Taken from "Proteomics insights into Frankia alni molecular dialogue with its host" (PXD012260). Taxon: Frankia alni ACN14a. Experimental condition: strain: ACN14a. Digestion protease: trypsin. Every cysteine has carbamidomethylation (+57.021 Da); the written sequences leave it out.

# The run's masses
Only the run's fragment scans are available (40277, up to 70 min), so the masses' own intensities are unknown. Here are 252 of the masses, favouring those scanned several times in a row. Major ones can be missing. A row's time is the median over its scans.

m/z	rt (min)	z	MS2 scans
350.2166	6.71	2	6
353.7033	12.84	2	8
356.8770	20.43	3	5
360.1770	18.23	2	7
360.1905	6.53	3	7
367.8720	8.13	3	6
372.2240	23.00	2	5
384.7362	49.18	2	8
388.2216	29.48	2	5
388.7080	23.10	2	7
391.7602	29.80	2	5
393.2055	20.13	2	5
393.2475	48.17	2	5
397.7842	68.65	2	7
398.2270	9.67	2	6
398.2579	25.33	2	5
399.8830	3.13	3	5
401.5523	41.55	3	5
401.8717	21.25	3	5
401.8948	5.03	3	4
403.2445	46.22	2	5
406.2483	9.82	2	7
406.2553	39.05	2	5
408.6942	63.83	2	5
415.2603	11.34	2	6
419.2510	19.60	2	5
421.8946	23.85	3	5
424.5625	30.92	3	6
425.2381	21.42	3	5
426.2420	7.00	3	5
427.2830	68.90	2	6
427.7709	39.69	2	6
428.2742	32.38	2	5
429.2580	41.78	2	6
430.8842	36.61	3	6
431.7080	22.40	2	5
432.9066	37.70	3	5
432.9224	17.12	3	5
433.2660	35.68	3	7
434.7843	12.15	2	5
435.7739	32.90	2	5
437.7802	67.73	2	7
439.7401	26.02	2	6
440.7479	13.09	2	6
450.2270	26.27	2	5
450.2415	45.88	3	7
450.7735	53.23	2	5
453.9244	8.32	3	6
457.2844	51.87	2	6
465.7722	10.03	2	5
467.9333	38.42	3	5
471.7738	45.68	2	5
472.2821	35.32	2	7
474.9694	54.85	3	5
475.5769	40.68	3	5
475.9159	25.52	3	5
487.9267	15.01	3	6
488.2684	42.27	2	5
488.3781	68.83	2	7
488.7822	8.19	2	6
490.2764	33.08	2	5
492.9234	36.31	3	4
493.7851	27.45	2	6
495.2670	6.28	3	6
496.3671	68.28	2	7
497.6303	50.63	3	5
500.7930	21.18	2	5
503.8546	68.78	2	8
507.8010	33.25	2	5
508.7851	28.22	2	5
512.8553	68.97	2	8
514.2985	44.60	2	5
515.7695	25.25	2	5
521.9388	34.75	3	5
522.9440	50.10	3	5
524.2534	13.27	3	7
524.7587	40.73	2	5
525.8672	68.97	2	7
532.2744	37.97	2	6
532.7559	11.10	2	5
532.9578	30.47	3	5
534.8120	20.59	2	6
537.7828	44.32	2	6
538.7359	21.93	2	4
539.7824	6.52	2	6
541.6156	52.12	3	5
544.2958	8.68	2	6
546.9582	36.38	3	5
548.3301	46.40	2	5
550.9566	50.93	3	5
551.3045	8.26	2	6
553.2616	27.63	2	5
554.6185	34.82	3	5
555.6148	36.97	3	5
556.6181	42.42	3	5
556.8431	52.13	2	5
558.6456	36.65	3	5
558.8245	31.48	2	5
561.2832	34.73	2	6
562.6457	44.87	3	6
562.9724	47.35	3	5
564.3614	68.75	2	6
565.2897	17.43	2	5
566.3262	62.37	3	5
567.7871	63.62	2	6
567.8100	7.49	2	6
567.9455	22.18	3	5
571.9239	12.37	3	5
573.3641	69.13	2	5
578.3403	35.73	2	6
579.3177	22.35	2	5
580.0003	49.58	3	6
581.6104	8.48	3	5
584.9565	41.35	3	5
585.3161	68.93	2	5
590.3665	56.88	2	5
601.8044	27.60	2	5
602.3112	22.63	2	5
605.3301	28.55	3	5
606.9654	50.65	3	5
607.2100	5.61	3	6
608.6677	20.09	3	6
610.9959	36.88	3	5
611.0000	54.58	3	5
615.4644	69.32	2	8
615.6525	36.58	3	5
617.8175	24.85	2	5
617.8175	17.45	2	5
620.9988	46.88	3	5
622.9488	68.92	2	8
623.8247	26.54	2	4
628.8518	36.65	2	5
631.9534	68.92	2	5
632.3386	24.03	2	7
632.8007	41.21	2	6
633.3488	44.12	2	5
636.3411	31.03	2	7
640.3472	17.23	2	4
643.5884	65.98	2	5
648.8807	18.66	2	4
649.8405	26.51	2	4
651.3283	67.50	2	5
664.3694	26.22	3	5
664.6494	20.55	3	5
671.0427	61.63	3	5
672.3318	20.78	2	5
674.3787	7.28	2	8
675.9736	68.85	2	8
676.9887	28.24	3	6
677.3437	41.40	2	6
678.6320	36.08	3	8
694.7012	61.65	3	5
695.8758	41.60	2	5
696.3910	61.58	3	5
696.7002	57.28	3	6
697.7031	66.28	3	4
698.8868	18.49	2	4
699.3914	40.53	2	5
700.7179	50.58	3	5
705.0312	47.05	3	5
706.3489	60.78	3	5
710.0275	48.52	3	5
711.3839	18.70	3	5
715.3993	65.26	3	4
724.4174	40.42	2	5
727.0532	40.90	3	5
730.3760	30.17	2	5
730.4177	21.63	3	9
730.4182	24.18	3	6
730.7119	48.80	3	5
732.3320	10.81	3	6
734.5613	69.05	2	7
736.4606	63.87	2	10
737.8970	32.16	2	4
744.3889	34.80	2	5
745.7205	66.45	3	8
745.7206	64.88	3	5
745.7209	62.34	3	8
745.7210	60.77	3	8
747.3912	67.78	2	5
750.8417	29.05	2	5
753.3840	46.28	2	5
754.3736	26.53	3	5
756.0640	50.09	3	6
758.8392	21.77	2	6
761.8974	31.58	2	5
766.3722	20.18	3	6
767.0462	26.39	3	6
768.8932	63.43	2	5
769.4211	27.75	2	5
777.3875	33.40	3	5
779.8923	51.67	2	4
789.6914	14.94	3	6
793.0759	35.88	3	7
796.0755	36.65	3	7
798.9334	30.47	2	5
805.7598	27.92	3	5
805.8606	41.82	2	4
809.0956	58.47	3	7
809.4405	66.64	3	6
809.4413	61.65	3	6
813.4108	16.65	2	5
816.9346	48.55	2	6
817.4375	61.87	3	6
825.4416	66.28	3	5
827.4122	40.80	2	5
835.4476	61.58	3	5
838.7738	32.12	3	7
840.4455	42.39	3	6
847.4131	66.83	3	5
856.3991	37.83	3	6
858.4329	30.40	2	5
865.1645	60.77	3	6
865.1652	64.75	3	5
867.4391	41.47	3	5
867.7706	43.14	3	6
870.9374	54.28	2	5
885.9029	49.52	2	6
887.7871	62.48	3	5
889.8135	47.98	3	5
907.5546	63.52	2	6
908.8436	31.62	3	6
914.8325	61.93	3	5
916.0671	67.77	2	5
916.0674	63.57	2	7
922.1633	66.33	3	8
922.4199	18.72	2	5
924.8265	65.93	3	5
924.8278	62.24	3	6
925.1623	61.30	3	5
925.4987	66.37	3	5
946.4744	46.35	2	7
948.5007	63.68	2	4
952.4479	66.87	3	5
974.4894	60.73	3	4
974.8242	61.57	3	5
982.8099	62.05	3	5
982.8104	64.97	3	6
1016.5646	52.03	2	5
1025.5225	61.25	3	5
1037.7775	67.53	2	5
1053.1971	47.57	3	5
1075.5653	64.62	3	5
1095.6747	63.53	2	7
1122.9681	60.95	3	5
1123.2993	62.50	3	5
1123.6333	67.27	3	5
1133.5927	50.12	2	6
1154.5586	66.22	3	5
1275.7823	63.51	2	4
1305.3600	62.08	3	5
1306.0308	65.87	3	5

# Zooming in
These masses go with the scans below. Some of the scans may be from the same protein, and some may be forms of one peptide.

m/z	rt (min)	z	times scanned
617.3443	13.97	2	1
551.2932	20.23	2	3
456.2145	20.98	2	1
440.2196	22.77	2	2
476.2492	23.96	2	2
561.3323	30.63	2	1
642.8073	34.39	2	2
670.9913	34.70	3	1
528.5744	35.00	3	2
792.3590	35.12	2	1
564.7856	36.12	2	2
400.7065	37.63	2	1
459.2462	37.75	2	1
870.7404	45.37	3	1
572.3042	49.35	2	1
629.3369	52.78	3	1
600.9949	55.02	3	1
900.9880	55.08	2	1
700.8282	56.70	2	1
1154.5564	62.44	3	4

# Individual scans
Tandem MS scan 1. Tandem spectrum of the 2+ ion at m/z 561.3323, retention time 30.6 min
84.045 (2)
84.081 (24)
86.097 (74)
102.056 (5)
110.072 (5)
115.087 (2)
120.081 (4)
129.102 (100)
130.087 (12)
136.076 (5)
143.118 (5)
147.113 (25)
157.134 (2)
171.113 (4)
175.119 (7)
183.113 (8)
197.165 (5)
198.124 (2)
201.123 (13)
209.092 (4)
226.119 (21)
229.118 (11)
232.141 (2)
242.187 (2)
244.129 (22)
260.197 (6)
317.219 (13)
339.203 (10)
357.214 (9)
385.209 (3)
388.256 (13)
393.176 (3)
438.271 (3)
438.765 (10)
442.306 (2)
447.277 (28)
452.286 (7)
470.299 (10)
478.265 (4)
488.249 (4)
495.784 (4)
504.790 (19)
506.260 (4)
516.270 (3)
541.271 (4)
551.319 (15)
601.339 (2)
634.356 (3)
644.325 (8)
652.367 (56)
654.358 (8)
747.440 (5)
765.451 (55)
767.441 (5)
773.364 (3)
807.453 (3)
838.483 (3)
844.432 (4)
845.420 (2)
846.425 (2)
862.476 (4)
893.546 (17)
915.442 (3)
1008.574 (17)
Fragment assignments: y1 (147.113) | y2 (260.197) | y3 (317.219) | y4 (388.256) | y5 (551.319) | y6 (652.367) | y7 (765.451) | y8 (893.546) | y8^2 (447.277) | y9 (1008.574) | y9^2 (504.790) | b2 (229.118) | b3 (357.214) | b4 (470.299) | b8 (862.476) | y1-H2O (129.102) | y1-NH3 (130.087) | y2-H2O (242.187) | y6-H2O (634.356) | y7-H2O (747.440) | y8-H2O^2 (438.271) | y8-NH3^2 (438.765) | y9-H2O^2 (495.784) | b3-H2O (339.203) | b4-H2O (452.286) | a2 (201.123) | a4 (442.306) | int GL-CO (143.118) | int GL (171.113) | int DK (244.129) | int TYAG (393.176) | Imm-K-NH3 (84.081) | Imm-L/I (86.097) | Imm-Y (136.076)
Peptide matches:
1) IDKLTYAGLK (confident, 99%)
Source protein: Pentapeptide repeat-containing protein (FRAAL2569, Q0RMN1)
Probably co-isolated: TGRPEIIAAEGAFHGR, charge 3, m/z 561.30; its peaks: y1 (175.119) | y2 (232.141) | y4 (516.270) | b5 (541.271) | y6 (644.325) | b6 (654.358) | b7 (767.441) | y7 (773.364) | b8 (838.483) | y9 (915.442)

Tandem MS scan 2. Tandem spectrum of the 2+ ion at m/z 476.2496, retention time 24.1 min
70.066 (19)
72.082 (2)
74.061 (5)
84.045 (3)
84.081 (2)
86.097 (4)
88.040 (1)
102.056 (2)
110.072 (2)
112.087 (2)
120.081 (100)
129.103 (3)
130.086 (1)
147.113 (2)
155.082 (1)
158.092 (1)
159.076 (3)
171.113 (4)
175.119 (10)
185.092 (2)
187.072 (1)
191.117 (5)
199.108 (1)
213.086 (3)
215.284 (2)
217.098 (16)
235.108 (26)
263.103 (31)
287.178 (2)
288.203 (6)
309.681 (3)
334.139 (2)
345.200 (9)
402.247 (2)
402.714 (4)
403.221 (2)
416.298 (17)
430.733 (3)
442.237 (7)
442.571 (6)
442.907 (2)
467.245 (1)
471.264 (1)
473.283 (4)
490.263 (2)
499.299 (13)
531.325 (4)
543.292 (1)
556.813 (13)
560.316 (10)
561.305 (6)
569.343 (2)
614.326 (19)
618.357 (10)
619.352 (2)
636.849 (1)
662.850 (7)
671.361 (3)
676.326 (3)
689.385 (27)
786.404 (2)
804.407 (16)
Fragment assignments: y1 (147.113) | y3 (416.298) | y4 (531.325) | y5 (618.357) | y5^2 (309.681) | y6 (689.385) | y6^2 (345.200) | y7^2 (402.714) | b2 (263.103) | b3 (334.139) | y1-H2O (129.103) | y1-NH3 (130.086) | y7-H2O (786.404) | a2 (235.108) | p-H2O^2 (467.245) | int AS (159.076) | int DA (187.072) | Imm-K-NH3 (84.081) | Imm-L/I (86.097) | Imm-D (88.040) | Imm-R-NH3 (112.087) | Imm-F (120.081)
Peptide matches:
1) FDASDLRK (confident, 99%)
Source protein: Pentapeptide repeat-containing protein (FRAAL2569, Q0RMN1)

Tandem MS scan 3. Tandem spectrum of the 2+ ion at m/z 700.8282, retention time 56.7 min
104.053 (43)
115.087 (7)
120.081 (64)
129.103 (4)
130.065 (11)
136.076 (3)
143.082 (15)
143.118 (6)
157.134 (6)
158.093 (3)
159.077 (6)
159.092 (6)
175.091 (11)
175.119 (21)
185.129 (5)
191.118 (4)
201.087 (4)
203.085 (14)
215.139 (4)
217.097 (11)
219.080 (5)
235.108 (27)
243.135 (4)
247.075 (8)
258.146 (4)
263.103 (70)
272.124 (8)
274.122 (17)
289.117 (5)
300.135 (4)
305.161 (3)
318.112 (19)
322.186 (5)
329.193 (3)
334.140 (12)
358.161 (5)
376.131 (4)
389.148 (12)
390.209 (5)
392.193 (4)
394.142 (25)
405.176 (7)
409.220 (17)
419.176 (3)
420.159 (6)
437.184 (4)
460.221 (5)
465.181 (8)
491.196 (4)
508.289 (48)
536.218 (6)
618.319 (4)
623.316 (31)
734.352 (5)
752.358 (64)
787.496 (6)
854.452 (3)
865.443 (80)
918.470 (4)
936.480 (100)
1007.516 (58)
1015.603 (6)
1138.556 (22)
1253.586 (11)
Fragment assignments: y1 (175.119) | y2 (322.186) | y3 (409.220) | y4 (508.289) | y5 (623.316) | y6 (752.358) | y7 (865.443) | y8 (936.480) | y9 (1007.516) | y10 (1138.556) | y11 (1253.586) | b2 (263.103) | b3 (394.142) | b4 (465.181) | b5 (536.218) | y1-NH3 (158.093) | y2-NH3 (305.161) | y3-NH3 (392.193) | y6-H2O (734.352) | y8-H2O (918.470) | b3-H2O (376.131) | a2 (235.108) | a4 (437.184) | int AA-CO (115.087) | int AA (143.082) | int AL-CO (157.134) | int MA-CO (175.091) | int AL (185.129) | int MA (203.085) | int LE-CO (215.139) | int DM-CO (219.080) | int LE (243.135) | int DM (247.075) | int MAA (274.122) | int DMA (318.112) | int LED (358.161) | int DMAA (389.148) | Imm-M (104.053) | Imm-F (120.081)
Peptide matches:
1) FDMAALEDVSFR (confident, 99%)
Source protein: Pentapeptide repeat-containing protein (FRAAL2569, Q0RMN1)

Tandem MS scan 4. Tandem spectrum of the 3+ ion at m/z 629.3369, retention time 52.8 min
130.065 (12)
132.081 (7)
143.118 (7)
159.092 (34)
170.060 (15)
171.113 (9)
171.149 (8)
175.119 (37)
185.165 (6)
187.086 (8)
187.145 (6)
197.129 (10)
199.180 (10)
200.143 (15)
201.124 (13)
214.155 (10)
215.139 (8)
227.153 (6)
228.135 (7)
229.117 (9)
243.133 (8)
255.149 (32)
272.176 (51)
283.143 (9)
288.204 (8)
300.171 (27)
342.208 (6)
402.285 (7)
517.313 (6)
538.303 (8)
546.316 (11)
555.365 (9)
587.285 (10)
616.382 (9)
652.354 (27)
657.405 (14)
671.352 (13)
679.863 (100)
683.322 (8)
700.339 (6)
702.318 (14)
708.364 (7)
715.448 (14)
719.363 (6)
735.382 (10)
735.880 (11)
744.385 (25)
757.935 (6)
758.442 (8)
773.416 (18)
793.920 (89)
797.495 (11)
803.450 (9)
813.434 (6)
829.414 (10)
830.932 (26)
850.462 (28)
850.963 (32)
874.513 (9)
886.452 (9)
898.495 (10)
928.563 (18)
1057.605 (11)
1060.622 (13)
Fragment assignments: y1 (175.119) | y7 (657.405) | y10^2 (538.303) | y13^2 (679.863) | y14^2 (744.385) | y15^2 (793.920) | y16^2 (850.462) | b2 (300.171) | y13-NH3^2 (671.352) | y14-H2O^2 (735.382) | a2 (272.176) | int AV-CO (143.118) | int AV (171.113) | int VE-CO (201.124) | int GAV (228.135) | int VE (229.117) | int PGERFD (702.318) | Imm-W (159.092) | y14-H2O^2 isotope (735.880) | y16^2 isotope (850.963)
Peptide matches:
1) WLVEPGERFDAGAVLAR (probable, 90%)
Source protein: WD-repeat protein (FRAAL0698, Q0RST7)

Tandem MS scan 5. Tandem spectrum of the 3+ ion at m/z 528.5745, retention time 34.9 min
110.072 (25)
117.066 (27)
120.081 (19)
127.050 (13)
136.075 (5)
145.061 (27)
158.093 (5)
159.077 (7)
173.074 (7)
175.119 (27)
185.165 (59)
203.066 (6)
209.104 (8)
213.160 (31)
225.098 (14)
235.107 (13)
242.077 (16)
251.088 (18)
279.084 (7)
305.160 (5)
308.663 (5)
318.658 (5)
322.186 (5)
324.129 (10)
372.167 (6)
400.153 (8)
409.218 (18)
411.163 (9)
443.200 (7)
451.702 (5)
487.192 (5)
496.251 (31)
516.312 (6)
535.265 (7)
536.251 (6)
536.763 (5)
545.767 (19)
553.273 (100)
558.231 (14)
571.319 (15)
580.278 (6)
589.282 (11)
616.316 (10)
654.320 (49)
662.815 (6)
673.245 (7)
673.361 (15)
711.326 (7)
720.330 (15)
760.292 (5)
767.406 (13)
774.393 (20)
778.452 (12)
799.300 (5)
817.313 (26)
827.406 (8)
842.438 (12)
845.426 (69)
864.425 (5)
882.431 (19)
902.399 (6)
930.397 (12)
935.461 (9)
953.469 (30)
Fragment assignments: y1 (175.119) | y2 (322.186) | y3 (409.218) | y4 (496.251) | y5 (553.273) | y6 (654.320) | y7 (767.406) | y8 (882.431) | y9 (953.469) | y10^2 (545.767) | y11^2 (589.282) | y12^2 (662.815) | y13^2 (720.330) | b2 (145.061) | b8 (817.313) | b9 (930.397) | y1-NH3 (158.093) | y2-NH3 (305.160) | y5-H2O (535.265) | y5-NH3 (536.251) | y6-H2O^2 (318.658) | y8-H2O (864.425) | y9-H2O (935.461) | y10-H2O^2 (536.763) | y11-H2O^2 (580.278) | y13-H2O^2 (711.326) | b2-H2O (127.050) | b3-H2O (242.077) | b8-H2O (799.300) | b8-H2O^2 (400.153) | a2 (117.066) | a9 (902.399) | int TG (159.077) | int SD (203.066) | int HA (209.104) | int SH (225.098) | int FS (235.107) | int HAD (324.129) | int FSH (372.167) | int SHAD (411.163) | int FSHA (443.200) | int DFSH (487.192) | Imm-H (110.072) | Imm-F (120.081)
Peptide matches:
1) GSDFSHADLTGSSFR (confident, 99%)
Source protein: Pentapeptide repeat-containing protein (FRAAL2569, Q0RMN1)

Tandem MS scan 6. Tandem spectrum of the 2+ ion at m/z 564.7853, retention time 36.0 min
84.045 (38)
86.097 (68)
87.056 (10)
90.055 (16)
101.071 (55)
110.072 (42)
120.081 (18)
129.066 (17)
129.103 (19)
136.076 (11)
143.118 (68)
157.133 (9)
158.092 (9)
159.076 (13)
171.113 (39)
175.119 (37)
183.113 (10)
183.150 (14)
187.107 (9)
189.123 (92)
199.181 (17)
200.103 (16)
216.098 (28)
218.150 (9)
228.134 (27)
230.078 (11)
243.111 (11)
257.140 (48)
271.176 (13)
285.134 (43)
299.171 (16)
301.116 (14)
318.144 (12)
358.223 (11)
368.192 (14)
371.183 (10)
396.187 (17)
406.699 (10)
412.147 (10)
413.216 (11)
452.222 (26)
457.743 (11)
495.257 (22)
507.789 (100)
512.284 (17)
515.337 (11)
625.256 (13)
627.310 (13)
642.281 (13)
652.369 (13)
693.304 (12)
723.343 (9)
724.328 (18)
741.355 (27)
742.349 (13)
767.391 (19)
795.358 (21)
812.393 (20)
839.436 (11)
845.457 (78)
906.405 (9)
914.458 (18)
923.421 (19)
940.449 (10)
Fragment assignments: y1 (90.055) | y2 (189.123) | b2 (171.113) | b3 (228.134) | b4 (299.171) | b5 (413.216) | b6 (512.284) | b7 (627.310) | b8 (741.355) | b9 (812.393) | b10 (940.449) | b5-NH3 (396.187) | b6-NH3 (495.257) | b8-H2O (723.343) | b8-NH3 (724.328) | b9-NH3 (795.358) | b10-NH3 (923.421) | a2 (143.118) | a4 (271.176) | int GAN (243.111) | int DNA (301.116) | Imm-Q-NH3 (84.045) | Imm-L/I (86.097) | Imm-N (87.056) | Imm-Q (101.071)
Peptide matches:
1) GLGANVDNAQVA (confident, 99%)
Source protein: Pentapeptide repeat-containing protein (FRAAL2569, Q0RMN1)

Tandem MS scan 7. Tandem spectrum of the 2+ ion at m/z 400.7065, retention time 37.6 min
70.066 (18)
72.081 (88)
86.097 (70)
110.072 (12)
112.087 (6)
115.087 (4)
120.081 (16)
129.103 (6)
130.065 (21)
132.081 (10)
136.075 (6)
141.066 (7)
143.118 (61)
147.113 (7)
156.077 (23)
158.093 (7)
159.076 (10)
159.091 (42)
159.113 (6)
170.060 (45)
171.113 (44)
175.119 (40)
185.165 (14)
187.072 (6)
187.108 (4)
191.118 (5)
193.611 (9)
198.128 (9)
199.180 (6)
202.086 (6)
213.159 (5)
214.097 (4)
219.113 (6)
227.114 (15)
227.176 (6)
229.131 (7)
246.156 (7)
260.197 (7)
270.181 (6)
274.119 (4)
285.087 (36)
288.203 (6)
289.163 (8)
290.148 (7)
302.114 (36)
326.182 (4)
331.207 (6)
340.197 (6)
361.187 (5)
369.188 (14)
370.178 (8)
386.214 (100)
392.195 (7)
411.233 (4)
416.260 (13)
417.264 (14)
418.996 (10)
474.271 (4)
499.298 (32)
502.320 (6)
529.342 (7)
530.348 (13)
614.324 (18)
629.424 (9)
Fragment assignments: y1 (175.119) | y3 (289.163) | y4 (386.214) | y4^2 (193.611) | y5 (499.298) | y6 (614.324) | b2 (302.114) | y1-NH3 (158.093) | y4-NH3 (369.188) | a2 (274.119) | p-NH3^2 (392.195) | Imm-P (70.066) | Imm-L/I (86.097) | Imm-R-NH3 (112.087) | Imm-W (159.091)
Peptide matches:
1) WDIPGGR (confident, 99%)
Source protein: WD-repeat protein (FRAAL0698, Q0RST7)

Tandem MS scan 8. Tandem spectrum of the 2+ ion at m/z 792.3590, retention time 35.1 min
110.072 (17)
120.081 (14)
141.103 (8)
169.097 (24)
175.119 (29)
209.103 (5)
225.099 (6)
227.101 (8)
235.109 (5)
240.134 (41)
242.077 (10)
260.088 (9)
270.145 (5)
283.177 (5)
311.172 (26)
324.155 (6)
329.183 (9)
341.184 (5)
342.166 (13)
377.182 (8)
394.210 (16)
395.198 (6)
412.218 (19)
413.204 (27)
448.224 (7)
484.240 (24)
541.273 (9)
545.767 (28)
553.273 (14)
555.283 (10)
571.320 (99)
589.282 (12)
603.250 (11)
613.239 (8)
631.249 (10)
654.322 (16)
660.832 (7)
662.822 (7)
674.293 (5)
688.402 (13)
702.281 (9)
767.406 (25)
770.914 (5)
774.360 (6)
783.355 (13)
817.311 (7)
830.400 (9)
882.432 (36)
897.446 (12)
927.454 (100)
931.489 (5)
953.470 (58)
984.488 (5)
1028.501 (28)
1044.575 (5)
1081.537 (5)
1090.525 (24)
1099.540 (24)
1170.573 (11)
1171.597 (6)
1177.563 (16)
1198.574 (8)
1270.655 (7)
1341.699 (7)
Same neutral mass as scan 5, in a different charge state and at about the same time. Shared peaks include that scan's y5, y6, y7, y8, y9, y10^2, y11^2 and y12^2.
Fragment assignments: y1 (175.119) | y5 (553.273) | y6 (654.322) | y7 (767.406) | y8 (882.432) | y9 (953.470) | y10 (1090.525) | y10^2 (545.767) | y11 (1177.563) | y11^2 (589.282) | y12^2 (662.822) | b3 (260.088) | b6 (631.249) | b7 (702.281) | b8 (817.311) | b3-H2O (242.077) | b6-H2O (613.239) | a6 (603.250) | a7 (674.293) | p-H2O^2 (783.355) | Imm-H (110.072) | Imm-F (120.081)
Peptide matches:
1) GSDFSHADLTGSSFR (confident, 99%)
Source protein: Pentapeptide repeat-containing protein (FRAAL2569, Q0RMN1)
Probably co-isolated: SRAPELGADTAEVLR, charge 2, m/z 792.92; its peaks: b5 (541.273) | y6 (688.402) | b9 (897.446) | y9 (931.489) | y10 (1044.575) | b12 (1198.574) | y13 (1341.699)

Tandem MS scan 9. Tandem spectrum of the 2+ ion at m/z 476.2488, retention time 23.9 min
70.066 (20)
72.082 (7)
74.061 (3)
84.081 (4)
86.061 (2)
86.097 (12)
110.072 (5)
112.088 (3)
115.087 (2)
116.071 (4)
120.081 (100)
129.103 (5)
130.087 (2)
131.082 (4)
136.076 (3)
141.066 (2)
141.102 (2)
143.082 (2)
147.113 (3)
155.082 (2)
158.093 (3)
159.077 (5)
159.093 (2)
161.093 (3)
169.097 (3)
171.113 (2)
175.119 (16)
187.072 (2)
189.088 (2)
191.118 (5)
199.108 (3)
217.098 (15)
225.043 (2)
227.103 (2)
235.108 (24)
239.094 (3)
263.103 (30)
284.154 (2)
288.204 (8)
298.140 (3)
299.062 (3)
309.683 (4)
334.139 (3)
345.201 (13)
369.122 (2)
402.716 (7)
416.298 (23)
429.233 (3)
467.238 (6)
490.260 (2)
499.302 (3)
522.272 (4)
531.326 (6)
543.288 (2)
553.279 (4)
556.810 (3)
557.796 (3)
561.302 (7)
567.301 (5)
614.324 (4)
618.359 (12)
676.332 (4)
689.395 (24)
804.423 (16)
Same precursor as scan 2 and at about the same time. Shared peaks include scan 2's y1, y3, y4, y5, y5^2, y6, y6^2 and y7^2.
Fragment assignments: y1 (147.113) | y3 (416.298) | y4 (531.326) | y5 (618.359) | y5^2 (309.683) | y6 (689.395) | y6^2 (345.201) | y7 (804.423) | y7^2 (402.716) | b2 (263.103) | b3 (334.139) | y1-H2O (129.103) | y1-NH3 (130.087) | a2 (235.108) | int AS-CO (131.082) | int AS-H2O (141.066) | int AS (159.077) | int DA (187.072) | Imm-K-NH3 (84.081) | Imm-L/I (86.097) | Imm-R-NH3 (112.088) | Imm-F (120.081)
Peptide matches:
1) FDASDLRK (confident, 99%)
Source protein: Pentapeptide repeat-containing protein (FRAAL2569, Q0RMN1)

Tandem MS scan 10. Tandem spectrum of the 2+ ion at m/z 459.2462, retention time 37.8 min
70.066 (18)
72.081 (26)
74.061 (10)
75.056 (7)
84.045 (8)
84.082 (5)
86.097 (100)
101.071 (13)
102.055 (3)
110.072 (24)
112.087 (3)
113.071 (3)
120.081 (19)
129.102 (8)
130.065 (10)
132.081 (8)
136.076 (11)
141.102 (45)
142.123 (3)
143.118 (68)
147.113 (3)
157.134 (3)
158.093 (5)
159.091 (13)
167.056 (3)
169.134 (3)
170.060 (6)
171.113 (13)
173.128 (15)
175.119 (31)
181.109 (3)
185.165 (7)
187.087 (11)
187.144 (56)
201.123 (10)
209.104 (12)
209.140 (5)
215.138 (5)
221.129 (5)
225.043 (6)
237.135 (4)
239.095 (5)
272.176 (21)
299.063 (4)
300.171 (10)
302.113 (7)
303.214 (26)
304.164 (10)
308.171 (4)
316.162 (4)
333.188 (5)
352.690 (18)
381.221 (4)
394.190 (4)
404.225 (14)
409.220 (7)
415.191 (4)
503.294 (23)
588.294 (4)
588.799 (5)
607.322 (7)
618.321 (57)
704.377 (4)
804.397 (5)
Fragment assignments: y1 (175.119) | y3 (333.188) | y4 (404.225) | y5 (503.294) | y6 (618.321) | y7 (804.397) | b2 (300.171) | y1-NH3 (158.093) | y3-NH3 (316.162) | y7-NH3^2 (394.190) | a2 (272.176) | Imm-V (72.081) | Imm-T (74.061) | Imm-L/I (86.097) | Imm-R-NH3 (112.087) | Imm-W (159.091)
Peptide matches:
1) LWDVATGR (confident, 99%)
Source protein: WD-repeat protein (FRAAL0698, Q0RST7)

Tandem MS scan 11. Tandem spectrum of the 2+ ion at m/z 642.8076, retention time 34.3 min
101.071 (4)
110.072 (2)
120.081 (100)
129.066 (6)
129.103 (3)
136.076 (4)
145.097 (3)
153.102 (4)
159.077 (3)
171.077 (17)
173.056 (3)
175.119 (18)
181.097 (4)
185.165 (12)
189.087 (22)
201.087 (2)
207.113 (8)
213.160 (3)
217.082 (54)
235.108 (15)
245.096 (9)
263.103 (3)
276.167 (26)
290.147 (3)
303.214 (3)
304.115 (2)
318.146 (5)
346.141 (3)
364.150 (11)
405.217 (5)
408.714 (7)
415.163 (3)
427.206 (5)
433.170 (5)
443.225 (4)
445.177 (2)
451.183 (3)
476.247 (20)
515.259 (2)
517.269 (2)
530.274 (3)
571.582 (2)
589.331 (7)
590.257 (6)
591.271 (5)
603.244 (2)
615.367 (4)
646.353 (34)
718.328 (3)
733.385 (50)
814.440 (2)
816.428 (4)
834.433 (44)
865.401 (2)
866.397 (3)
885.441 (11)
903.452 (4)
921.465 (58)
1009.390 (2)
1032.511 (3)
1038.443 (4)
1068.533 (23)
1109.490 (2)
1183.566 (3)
Fragment assignments: y1 (175.119) | y2 (276.167) | y4 (476.247) | y5 (589.331) | y6 (646.353) | y7 (733.385) | y8 (834.433) | y9 (921.465) | y10 (1068.533) | y11 (1183.566) | b2 (217.082) | b3 (364.150) | b4 (451.183) | y8-H2O (816.428) | y8-H2O^2 (408.714) | y9-H2O (903.452) | b3-H2O (346.141) | b4-H2O (433.170) | a2 (189.087) | int AE (201.087) | int FS-CO (207.113) | int FS (235.108) | int DF (263.103) | Imm-F (120.081)
Peptide matches:
1) TDFSTSGLAETR (confident, 99%)
Source protein: Pentapeptide repeat-containing protein (FRAAL2569, Q0RMN1)

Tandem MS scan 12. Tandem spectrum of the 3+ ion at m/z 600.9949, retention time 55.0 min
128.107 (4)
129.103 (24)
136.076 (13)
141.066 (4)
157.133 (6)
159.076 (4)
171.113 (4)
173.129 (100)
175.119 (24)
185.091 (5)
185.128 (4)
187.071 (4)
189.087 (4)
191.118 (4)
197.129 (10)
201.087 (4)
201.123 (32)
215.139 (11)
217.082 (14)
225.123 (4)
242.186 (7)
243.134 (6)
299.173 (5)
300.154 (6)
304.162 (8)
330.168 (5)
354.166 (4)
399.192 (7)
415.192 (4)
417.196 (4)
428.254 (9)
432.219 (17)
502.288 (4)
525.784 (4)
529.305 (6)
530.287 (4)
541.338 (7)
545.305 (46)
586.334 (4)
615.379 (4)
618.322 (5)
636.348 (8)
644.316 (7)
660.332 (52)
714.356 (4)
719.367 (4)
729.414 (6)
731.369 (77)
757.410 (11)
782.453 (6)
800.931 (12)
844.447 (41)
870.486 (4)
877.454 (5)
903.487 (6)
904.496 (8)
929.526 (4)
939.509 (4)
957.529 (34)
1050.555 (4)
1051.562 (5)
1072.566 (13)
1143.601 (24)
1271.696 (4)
Fragment assignments: y1 (175.119) | y2 (304.162) | y3 (432.219) | y4 (545.305) | y5 (660.332) | y6 (731.369) | y9 (1072.566) | y10 (1143.601) | y11 (1271.696) | y11^2 (636.348) | y13^2 (757.410) | y14^2 (800.931) | b2 (201.123) | b4 (417.196) | b5 (530.287) | b7 (729.414) | b8 (844.447) | b9 (957.529) | y3-NH3 (415.192) | b4-H2O (399.192) | b9-H2O (939.509) | a2 (173.129) | a5 (502.288) | a9 (929.526) | int LA-CO (157.133) | int AD-CO (159.076) | int LA (185.128) | int AD (187.071) | int SE-CO (189.087) | int EL-CO (215.139) | int SE (217.082) | int EL-H2O (225.123) | int LK (242.186) | int EL (243.134) | int ADL (300.154) | int LSE (330.168) | int LKAD (428.254)
Peptide matches:
1) SLSELKADLLADLQER (confident, 99%)
Source protein: Pentapeptide repeat-containing protein (FRAAL2569, Q0RMN1)

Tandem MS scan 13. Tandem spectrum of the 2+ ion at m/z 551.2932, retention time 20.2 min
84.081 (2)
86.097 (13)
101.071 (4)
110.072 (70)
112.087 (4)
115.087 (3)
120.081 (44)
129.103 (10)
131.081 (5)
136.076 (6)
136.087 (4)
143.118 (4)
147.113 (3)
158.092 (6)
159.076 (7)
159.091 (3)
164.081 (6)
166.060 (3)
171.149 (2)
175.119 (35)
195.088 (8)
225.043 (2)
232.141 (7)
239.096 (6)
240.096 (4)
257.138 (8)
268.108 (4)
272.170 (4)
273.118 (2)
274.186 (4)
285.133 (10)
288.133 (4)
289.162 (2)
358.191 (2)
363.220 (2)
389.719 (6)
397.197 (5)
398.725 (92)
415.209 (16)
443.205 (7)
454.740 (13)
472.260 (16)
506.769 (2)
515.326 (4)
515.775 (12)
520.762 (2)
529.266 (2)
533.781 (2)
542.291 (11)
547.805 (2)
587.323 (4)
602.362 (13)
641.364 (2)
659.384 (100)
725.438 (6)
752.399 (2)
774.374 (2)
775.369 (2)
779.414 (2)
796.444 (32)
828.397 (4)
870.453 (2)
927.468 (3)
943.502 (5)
Fragment assignments: y1 (175.119) | y2 (274.186) | y4 (515.326) | y5 (602.362) | y6 (659.384) | y7 (796.444) | y7^2 (398.725) | y8 (943.502) | y8^2 (472.260) | y9^2 (515.775) | b2 (159.076) | b4 (443.205) | b8 (828.397) | b9 (927.468) | y1-NH3 (158.092) | y6-H2O (641.364) | y7-NH3 (779.414) | y7-H2O^2 (389.719) | y9-H2O^2 (506.769) | b3-H2O (288.133) | a2 (131.081) | a4 (415.209) | p-H2O^2 (542.291) | int HG (195.088) | int FH-CO (257.138) | int GSQ (273.118) | int FH (285.133) | Imm-L/I (86.097) | Imm-Q (101.071) | Imm-H (110.072) | Imm-R-NH3 (112.087) | Imm-F (120.081)
Peptide matches:
1) ASFHGSQLVR (confident, 99%)
Source protein: Pentapeptide repeat-containing protein (FRAAL2569, Q0RMN1)

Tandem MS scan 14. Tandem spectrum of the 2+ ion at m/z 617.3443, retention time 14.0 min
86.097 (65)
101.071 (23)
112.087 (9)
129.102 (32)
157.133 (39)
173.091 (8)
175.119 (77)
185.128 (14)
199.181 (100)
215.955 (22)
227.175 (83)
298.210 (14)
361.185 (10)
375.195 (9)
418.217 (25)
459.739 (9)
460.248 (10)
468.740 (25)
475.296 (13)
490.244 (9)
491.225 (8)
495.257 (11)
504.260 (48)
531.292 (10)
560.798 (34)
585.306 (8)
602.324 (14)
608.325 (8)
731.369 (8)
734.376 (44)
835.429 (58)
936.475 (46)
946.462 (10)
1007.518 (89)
Fragment assignments: y1 (175.119) | y4 (475.296) | y7 (734.376) | y8 (835.429) | y8^2 (418.217) | y9 (936.475) | y9^2 (468.740) | y10 (1007.518) | y10^2 (504.260) | y11^2 (560.798) | b2 (227.175) | b3 (298.210) | y9-H2O^2 (459.739) | y10-H2O^2 (495.257) | a2 (199.181) | int LA-CO (157.133) | int AT (173.091) | int LA (185.128) | Imm-L/I (86.097) | Imm-R-NH3 (112.087)
Peptide matches:
1) LLATTGSDKTAR (confident, 99%)
Source protein: WD-repeat protein (FRAAL0698, Q0RST7)

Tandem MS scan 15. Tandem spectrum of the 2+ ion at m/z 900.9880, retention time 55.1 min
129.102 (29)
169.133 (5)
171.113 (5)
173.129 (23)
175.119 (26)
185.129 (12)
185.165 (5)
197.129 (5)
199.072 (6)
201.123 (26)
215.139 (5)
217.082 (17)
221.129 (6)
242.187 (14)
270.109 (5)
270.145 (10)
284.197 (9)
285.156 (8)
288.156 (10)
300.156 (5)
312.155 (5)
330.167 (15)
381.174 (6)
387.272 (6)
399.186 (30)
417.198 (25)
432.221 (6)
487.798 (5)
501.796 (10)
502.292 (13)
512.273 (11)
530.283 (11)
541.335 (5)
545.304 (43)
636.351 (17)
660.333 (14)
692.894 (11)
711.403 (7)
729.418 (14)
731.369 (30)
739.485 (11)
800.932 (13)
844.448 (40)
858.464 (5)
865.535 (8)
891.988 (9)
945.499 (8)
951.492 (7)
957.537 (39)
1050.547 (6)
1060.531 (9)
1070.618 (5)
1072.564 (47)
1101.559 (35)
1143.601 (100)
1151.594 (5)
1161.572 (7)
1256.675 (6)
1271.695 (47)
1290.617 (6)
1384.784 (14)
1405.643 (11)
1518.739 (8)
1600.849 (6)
The same neutral mass as scan 12, in a different charge state and at about the same time. The peaks in common include that scan's y4, y5, y6, y9, y10, y11, y11^2 and y14^2.
Fragment assignments: y1 (175.119) | y3 (432.221) | y4 (545.304) | y5 (660.333) | y6 (731.369) | y9 (1072.564) | y10 (1143.601) | y11 (1271.695) | y11^2 (636.351) | y12 (1384.784) | y12^2 (692.894) | y14 (1600.849) | y14^2 (800.932) | b2 (201.123) | b3 (288.156) | b4 (417.198) | b5 (530.283) | b7 (729.418) | b8 (844.448) | b10 (1070.618) | b12 (1256.675) | b3-H2O (270.145) | b4-H2O (399.186) | b5-H2O (512.273) | b7-H2O (711.403) | a2 (173.129) | a5 (502.292) | p-H2O^2 (891.988) | int LA (185.129) | int SE-H2O (199.072) | int SE (217.082) | int LK (242.187) | int ADL (300.156) | int LSE-H2O (312.155) | int LSE (330.167)
Peptide matches:
1) SLSELKADLLADLQER (confident, 99%)
Source protein: Pentapeptide repeat-containing protein (FRAAL2569, Q0RMN1)

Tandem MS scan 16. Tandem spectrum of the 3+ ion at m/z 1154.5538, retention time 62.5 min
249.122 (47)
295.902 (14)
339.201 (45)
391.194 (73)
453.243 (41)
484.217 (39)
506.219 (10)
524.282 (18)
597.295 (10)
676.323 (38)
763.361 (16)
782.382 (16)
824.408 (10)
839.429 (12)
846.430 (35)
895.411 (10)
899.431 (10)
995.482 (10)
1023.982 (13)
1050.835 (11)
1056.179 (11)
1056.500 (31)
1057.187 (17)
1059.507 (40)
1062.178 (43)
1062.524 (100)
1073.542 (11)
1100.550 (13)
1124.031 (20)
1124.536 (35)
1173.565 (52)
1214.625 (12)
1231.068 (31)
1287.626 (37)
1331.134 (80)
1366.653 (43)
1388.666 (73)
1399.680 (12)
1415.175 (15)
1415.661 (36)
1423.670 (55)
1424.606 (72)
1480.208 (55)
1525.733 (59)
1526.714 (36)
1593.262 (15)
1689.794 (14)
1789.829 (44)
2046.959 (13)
Fragment assignments: none
Peptide matches: none found

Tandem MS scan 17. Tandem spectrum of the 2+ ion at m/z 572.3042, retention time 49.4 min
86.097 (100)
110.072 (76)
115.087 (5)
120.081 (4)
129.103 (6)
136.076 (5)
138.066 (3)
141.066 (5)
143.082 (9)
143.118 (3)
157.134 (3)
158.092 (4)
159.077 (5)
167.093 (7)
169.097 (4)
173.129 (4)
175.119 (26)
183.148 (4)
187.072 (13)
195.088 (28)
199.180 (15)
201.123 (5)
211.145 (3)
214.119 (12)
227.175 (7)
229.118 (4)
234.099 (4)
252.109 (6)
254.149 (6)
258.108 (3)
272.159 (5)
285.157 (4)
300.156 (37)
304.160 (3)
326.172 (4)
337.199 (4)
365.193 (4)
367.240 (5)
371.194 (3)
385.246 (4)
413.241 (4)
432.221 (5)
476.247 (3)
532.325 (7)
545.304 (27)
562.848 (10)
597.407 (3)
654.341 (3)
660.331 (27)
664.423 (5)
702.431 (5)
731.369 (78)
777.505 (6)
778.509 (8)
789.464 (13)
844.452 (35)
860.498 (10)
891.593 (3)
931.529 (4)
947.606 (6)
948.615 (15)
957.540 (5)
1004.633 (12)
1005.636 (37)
Against scan 15, the neutral mass is about 657.37 Da lighter. The peaks in common include that scan's y1, y3, y4, y5 and y6. Shifted by that mass: scan 15's b10 to 413.241 (b4 here).
Fragment assignments: y1 (175.119) | y2 (304.160) | y3 (432.221) | y4 (545.304) | y5 (660.331) | y6 (731.369) | y7 (844.452) | y8 (957.540) | b2 (187.072) | b3 (300.156) | b4 (413.241) | y1-NH3 (158.092) | a2 (159.077) | a3 (272.159) | a4 (385.246) | int LL-CO (199.180) | int DL-CO (201.123) | int LL (227.175) | int DL (229.118) | int QE (258.108) | int LQE (371.194) | Imm-L/I (86.097)
Peptide matches:
1) ADLLADLQER (confident, 99%)
Source protein: Pentapeptide repeat-containing protein (FRAAL2569, Q0RMN1)
Probably co-isolated: AAAAASGLPLFR, charge 2, m/z 572.83; its peaks: b2 (143.082) | b3 (214.119) | b4 (285.157) | y4 (532.325) | y6 (702.431) | y7 (789.464) | y8 (860.498)

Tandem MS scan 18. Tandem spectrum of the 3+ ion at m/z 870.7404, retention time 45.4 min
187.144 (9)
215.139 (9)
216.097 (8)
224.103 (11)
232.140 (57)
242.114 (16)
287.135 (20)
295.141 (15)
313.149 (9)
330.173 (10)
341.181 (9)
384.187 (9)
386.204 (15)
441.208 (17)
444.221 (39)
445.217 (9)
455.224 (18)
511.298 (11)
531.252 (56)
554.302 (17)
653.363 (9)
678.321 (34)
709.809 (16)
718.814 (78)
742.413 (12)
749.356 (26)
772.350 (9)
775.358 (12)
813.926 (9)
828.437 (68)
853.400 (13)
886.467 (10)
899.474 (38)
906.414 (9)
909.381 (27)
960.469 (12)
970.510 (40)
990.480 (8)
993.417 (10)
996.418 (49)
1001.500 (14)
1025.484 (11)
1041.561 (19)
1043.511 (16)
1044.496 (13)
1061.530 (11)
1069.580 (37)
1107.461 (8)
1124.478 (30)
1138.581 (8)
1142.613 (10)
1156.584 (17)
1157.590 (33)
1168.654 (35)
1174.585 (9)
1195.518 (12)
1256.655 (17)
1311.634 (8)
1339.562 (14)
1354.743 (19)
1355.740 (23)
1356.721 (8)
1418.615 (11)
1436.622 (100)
Fragment assignments: y2 (232.140) | y4 (444.221) | y5 (531.252) | y6 (678.321) | y7 (749.356) | y8 (909.381) | y9 (996.418) | y10 (1124.478) | y11 (1195.518) | y13 (1339.562) | y14 (1436.622) | y14^2 (718.814) | y15^2 (775.358) | b2 (215.139) | b11 (960.469) | b13 (1174.585) | y10-NH3 (1107.461) | y14-H2O (1418.615) | y14-H2O^2 (709.809) | b9-H2O (772.350) | b13-H2O (1156.584) | a2 (187.144) | int PGS-H2O (224.103) | int PGS (242.114) | int PGSA (313.149) | int PGSAQ (441.208)
Peptide matches:
1) LTDAGSGSTVATLPGSAQSCAFSPDGR (confident, 99%)
Source protein: WD-repeat protein (FRAAL0698, Q0RST7)
Probably co-isolated: SGAAVSVVVAAPGYPAAPR, charge 2, m/z 870.48; its peaks: b3 (216.097) | b4 (287.135) | b5 (386.204) | y5 (511.298) | y8 (828.437) | y9 (899.474) | y10 (970.510) | y11 (1069.580) | y12 (1168.654) | y14 (1354.743)

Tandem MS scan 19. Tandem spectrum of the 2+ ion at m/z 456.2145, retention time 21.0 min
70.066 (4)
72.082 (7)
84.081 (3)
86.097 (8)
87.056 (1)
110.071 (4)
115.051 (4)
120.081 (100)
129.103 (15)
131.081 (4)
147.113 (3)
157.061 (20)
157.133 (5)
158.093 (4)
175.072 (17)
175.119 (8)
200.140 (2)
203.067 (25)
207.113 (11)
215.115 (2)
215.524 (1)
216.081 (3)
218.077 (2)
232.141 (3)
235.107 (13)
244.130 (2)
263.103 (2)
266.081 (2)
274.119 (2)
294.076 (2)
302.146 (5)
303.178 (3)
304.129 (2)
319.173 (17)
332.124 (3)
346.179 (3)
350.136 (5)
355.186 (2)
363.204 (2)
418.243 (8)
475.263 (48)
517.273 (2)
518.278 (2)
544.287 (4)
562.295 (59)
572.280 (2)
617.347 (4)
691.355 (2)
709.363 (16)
Fragment assignments: y1 (175.119) | y2 (232.141) | y3 (319.173) | y4 (418.243) | y5 (475.263) | y6 (562.295) | y7 (709.363) | y7^2 (355.186) | b2 (203.067) | b3 (350.136) | y1-NH3 (158.093) | y2-NH3 (215.115) | y3-NH3 (302.146) | y6-H2O (544.287) | y7-H2O (691.355) | y7-H2O^2 (346.179) | b3-H2O (332.124) | a2 (175.072) | int FS-CO (207.113) | int FS (235.107) | int SGV (244.130) | int DF (263.103) | Imm-V (72.082) | Imm-F (120.081)
Peptide matches:
1) SDFSGVSGR (confident, 99%)
Source protein: Pentapeptide repeat-containing protein (FRAAL2569, Q0RMN1)

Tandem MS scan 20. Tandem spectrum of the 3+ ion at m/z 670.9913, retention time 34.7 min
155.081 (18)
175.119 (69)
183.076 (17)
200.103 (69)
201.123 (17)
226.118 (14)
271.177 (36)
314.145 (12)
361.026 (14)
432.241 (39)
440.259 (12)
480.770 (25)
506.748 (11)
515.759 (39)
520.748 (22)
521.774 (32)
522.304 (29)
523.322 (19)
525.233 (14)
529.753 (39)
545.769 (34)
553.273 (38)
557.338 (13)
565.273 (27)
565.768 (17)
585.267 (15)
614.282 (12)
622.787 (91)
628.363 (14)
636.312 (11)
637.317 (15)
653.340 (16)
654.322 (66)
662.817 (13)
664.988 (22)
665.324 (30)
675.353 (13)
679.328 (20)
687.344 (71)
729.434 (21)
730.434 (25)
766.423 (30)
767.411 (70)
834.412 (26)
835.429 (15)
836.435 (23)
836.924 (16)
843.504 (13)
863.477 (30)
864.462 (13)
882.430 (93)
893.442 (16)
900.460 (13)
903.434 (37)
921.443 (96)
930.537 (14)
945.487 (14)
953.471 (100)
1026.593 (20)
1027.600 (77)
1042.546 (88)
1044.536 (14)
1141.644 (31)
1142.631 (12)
Relative to scan 8, the neutral mass is about 427.25 Da heavier. Recurring here: scan 8's y1, y5, y6, y7, y8, y9, y10^2 and y12^2. Shifted by that mass: scan 8's b3 to 687.344 (b7 here).
Fragment assignments: y1 (175.119) | y5 (553.273) | y6 (654.322) | y7 (767.411) | y8 (882.430) | y9 (953.471) | y10^2 (545.769) | y12^2 (662.817) | b7 (687.344) | b8 (834.412) | b9 (921.443) | b10^2 (529.753) | b11^2 (565.273) | b12^2 (622.787) | b13^2 (679.328) | y6-H2O (636.312) | b9-H2O (903.434) | b10-H2O^2 (520.748) | p-H2O^3 (664.988) | p-NH3^3 (665.324)
Peptide matches:
1) SALRGSDFSHADLTGSSFR (confident, 99%)
Source protein: Pentapeptide repeat-containing protein (FRAAL2569, Q0RMN1)

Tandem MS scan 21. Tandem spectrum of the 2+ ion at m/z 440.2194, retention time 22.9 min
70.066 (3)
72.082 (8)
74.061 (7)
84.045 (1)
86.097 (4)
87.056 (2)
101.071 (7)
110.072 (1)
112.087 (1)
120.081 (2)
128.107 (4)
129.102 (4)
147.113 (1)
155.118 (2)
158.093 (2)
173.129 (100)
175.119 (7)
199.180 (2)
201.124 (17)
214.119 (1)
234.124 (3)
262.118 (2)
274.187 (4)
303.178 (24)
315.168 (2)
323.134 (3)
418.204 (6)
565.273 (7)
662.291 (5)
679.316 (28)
Fragment assignments: y1 (175.119) | y3 (303.178) | y4 (418.204) | y5 (565.273) | y6 (679.316) | b2 (201.124) | b3 (315.168) | y1-NH3 (158.093) | y6-NH3 (662.291) | a1 (74.061) | a2 (173.129) | int VN (214.119) | int NF-CO (234.124) | int NF (262.118) | Imm-V (72.082) | Imm-N (87.056) | Imm-R-NH3 (112.087) | Imm-F (120.081)
Peptide matches:
1) TVNFDGAR (confident, 99%)
Source protein: Pentapeptide repeat-containing protein (FRAAL2569, Q0RMN1)

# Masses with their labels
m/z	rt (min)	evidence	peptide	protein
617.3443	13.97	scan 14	LLATTGSDKTAR	WD-repeat protein (Q0RST7)
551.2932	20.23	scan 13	ASFHGSQLVR	Pentapeptide repeat-containing protein (Q0RMN1)
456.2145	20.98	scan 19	SDFSGVSGR	Pentapeptide repeat-containing protein (Q0RMN1)
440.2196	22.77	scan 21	TVNFDGAR	Pentapeptide repeat-containing protein (Q0RMN1)
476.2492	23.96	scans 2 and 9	FDASDLRK	Pentapeptide repeat-containing protein (Q0RMN1)
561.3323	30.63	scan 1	IDKLTYAGLK	Pentapeptide repeat-containing protein (Q0RMN1)
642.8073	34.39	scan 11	TDFSTSGLAETR	Pentapeptide repeat-containing protein (Q0RMN1)
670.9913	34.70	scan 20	SALRGSDFSHADLTGSSFR	Pentapeptide repeat-containing protein (Q0RMN1)
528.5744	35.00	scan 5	GSDFSHADLTGSSFR	Pentapeptide repeat-containing protein (Q0RMN1)
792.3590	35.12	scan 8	GSDFSHADLTGSSFR	Pentapeptide repeat-containing protein (Q0RMN1)
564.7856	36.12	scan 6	GLGANVDNAQVA	Pentapeptide repeat-containing protein (Q0RMN1)
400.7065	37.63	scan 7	WDIPGGR	WD-repeat protein (Q0RST7)
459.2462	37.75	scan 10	LWDVATGR	WD-repeat protein (Q0RST7)
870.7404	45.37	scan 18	LTDAGSGSTVATLPGSAQSCAFSPDGR	WD-repeat protein (Q0RST7)
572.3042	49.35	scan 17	ADLLADLQER	Pentapeptide repeat-containing protein (Q0RMN1)
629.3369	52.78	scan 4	WLVEPGERFDAGAVLAR	WD-repeat protein (Q0RST7)
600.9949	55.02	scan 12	SLSELKADLLADLQER	Pentapeptide repeat-containing protein (Q0RMN1)
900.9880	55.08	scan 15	SLSELKADLLADLQER	Pentapeptide repeat-containing protein (Q0RMN1)
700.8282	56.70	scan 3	FDMAALEDVSFR	Pentapeptide repeat-containing protein (Q0RMN1)
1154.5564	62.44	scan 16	no label	-

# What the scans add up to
- Scans 1, 2, 3, 5, 6, 8, 9, 11, 12, 13, 15, 17, 19, 20 and 21: 12 peptides of Pentapeptide repeat-containing protein (FRAAL2569, Q0RMN1). These scans cover residues 21-36, 83-99, 106-124, 151-172, 223-234 and 256-285 of its 285 residues.
- Scans 4, 7, 10, 14 and 18: 5 peptides of WD-repeat protein (FRAAL0698, Q0RST7). These scans cover residues 353-359, 365-381, 486-493, 517-528 and 653-679 of its 741 residues.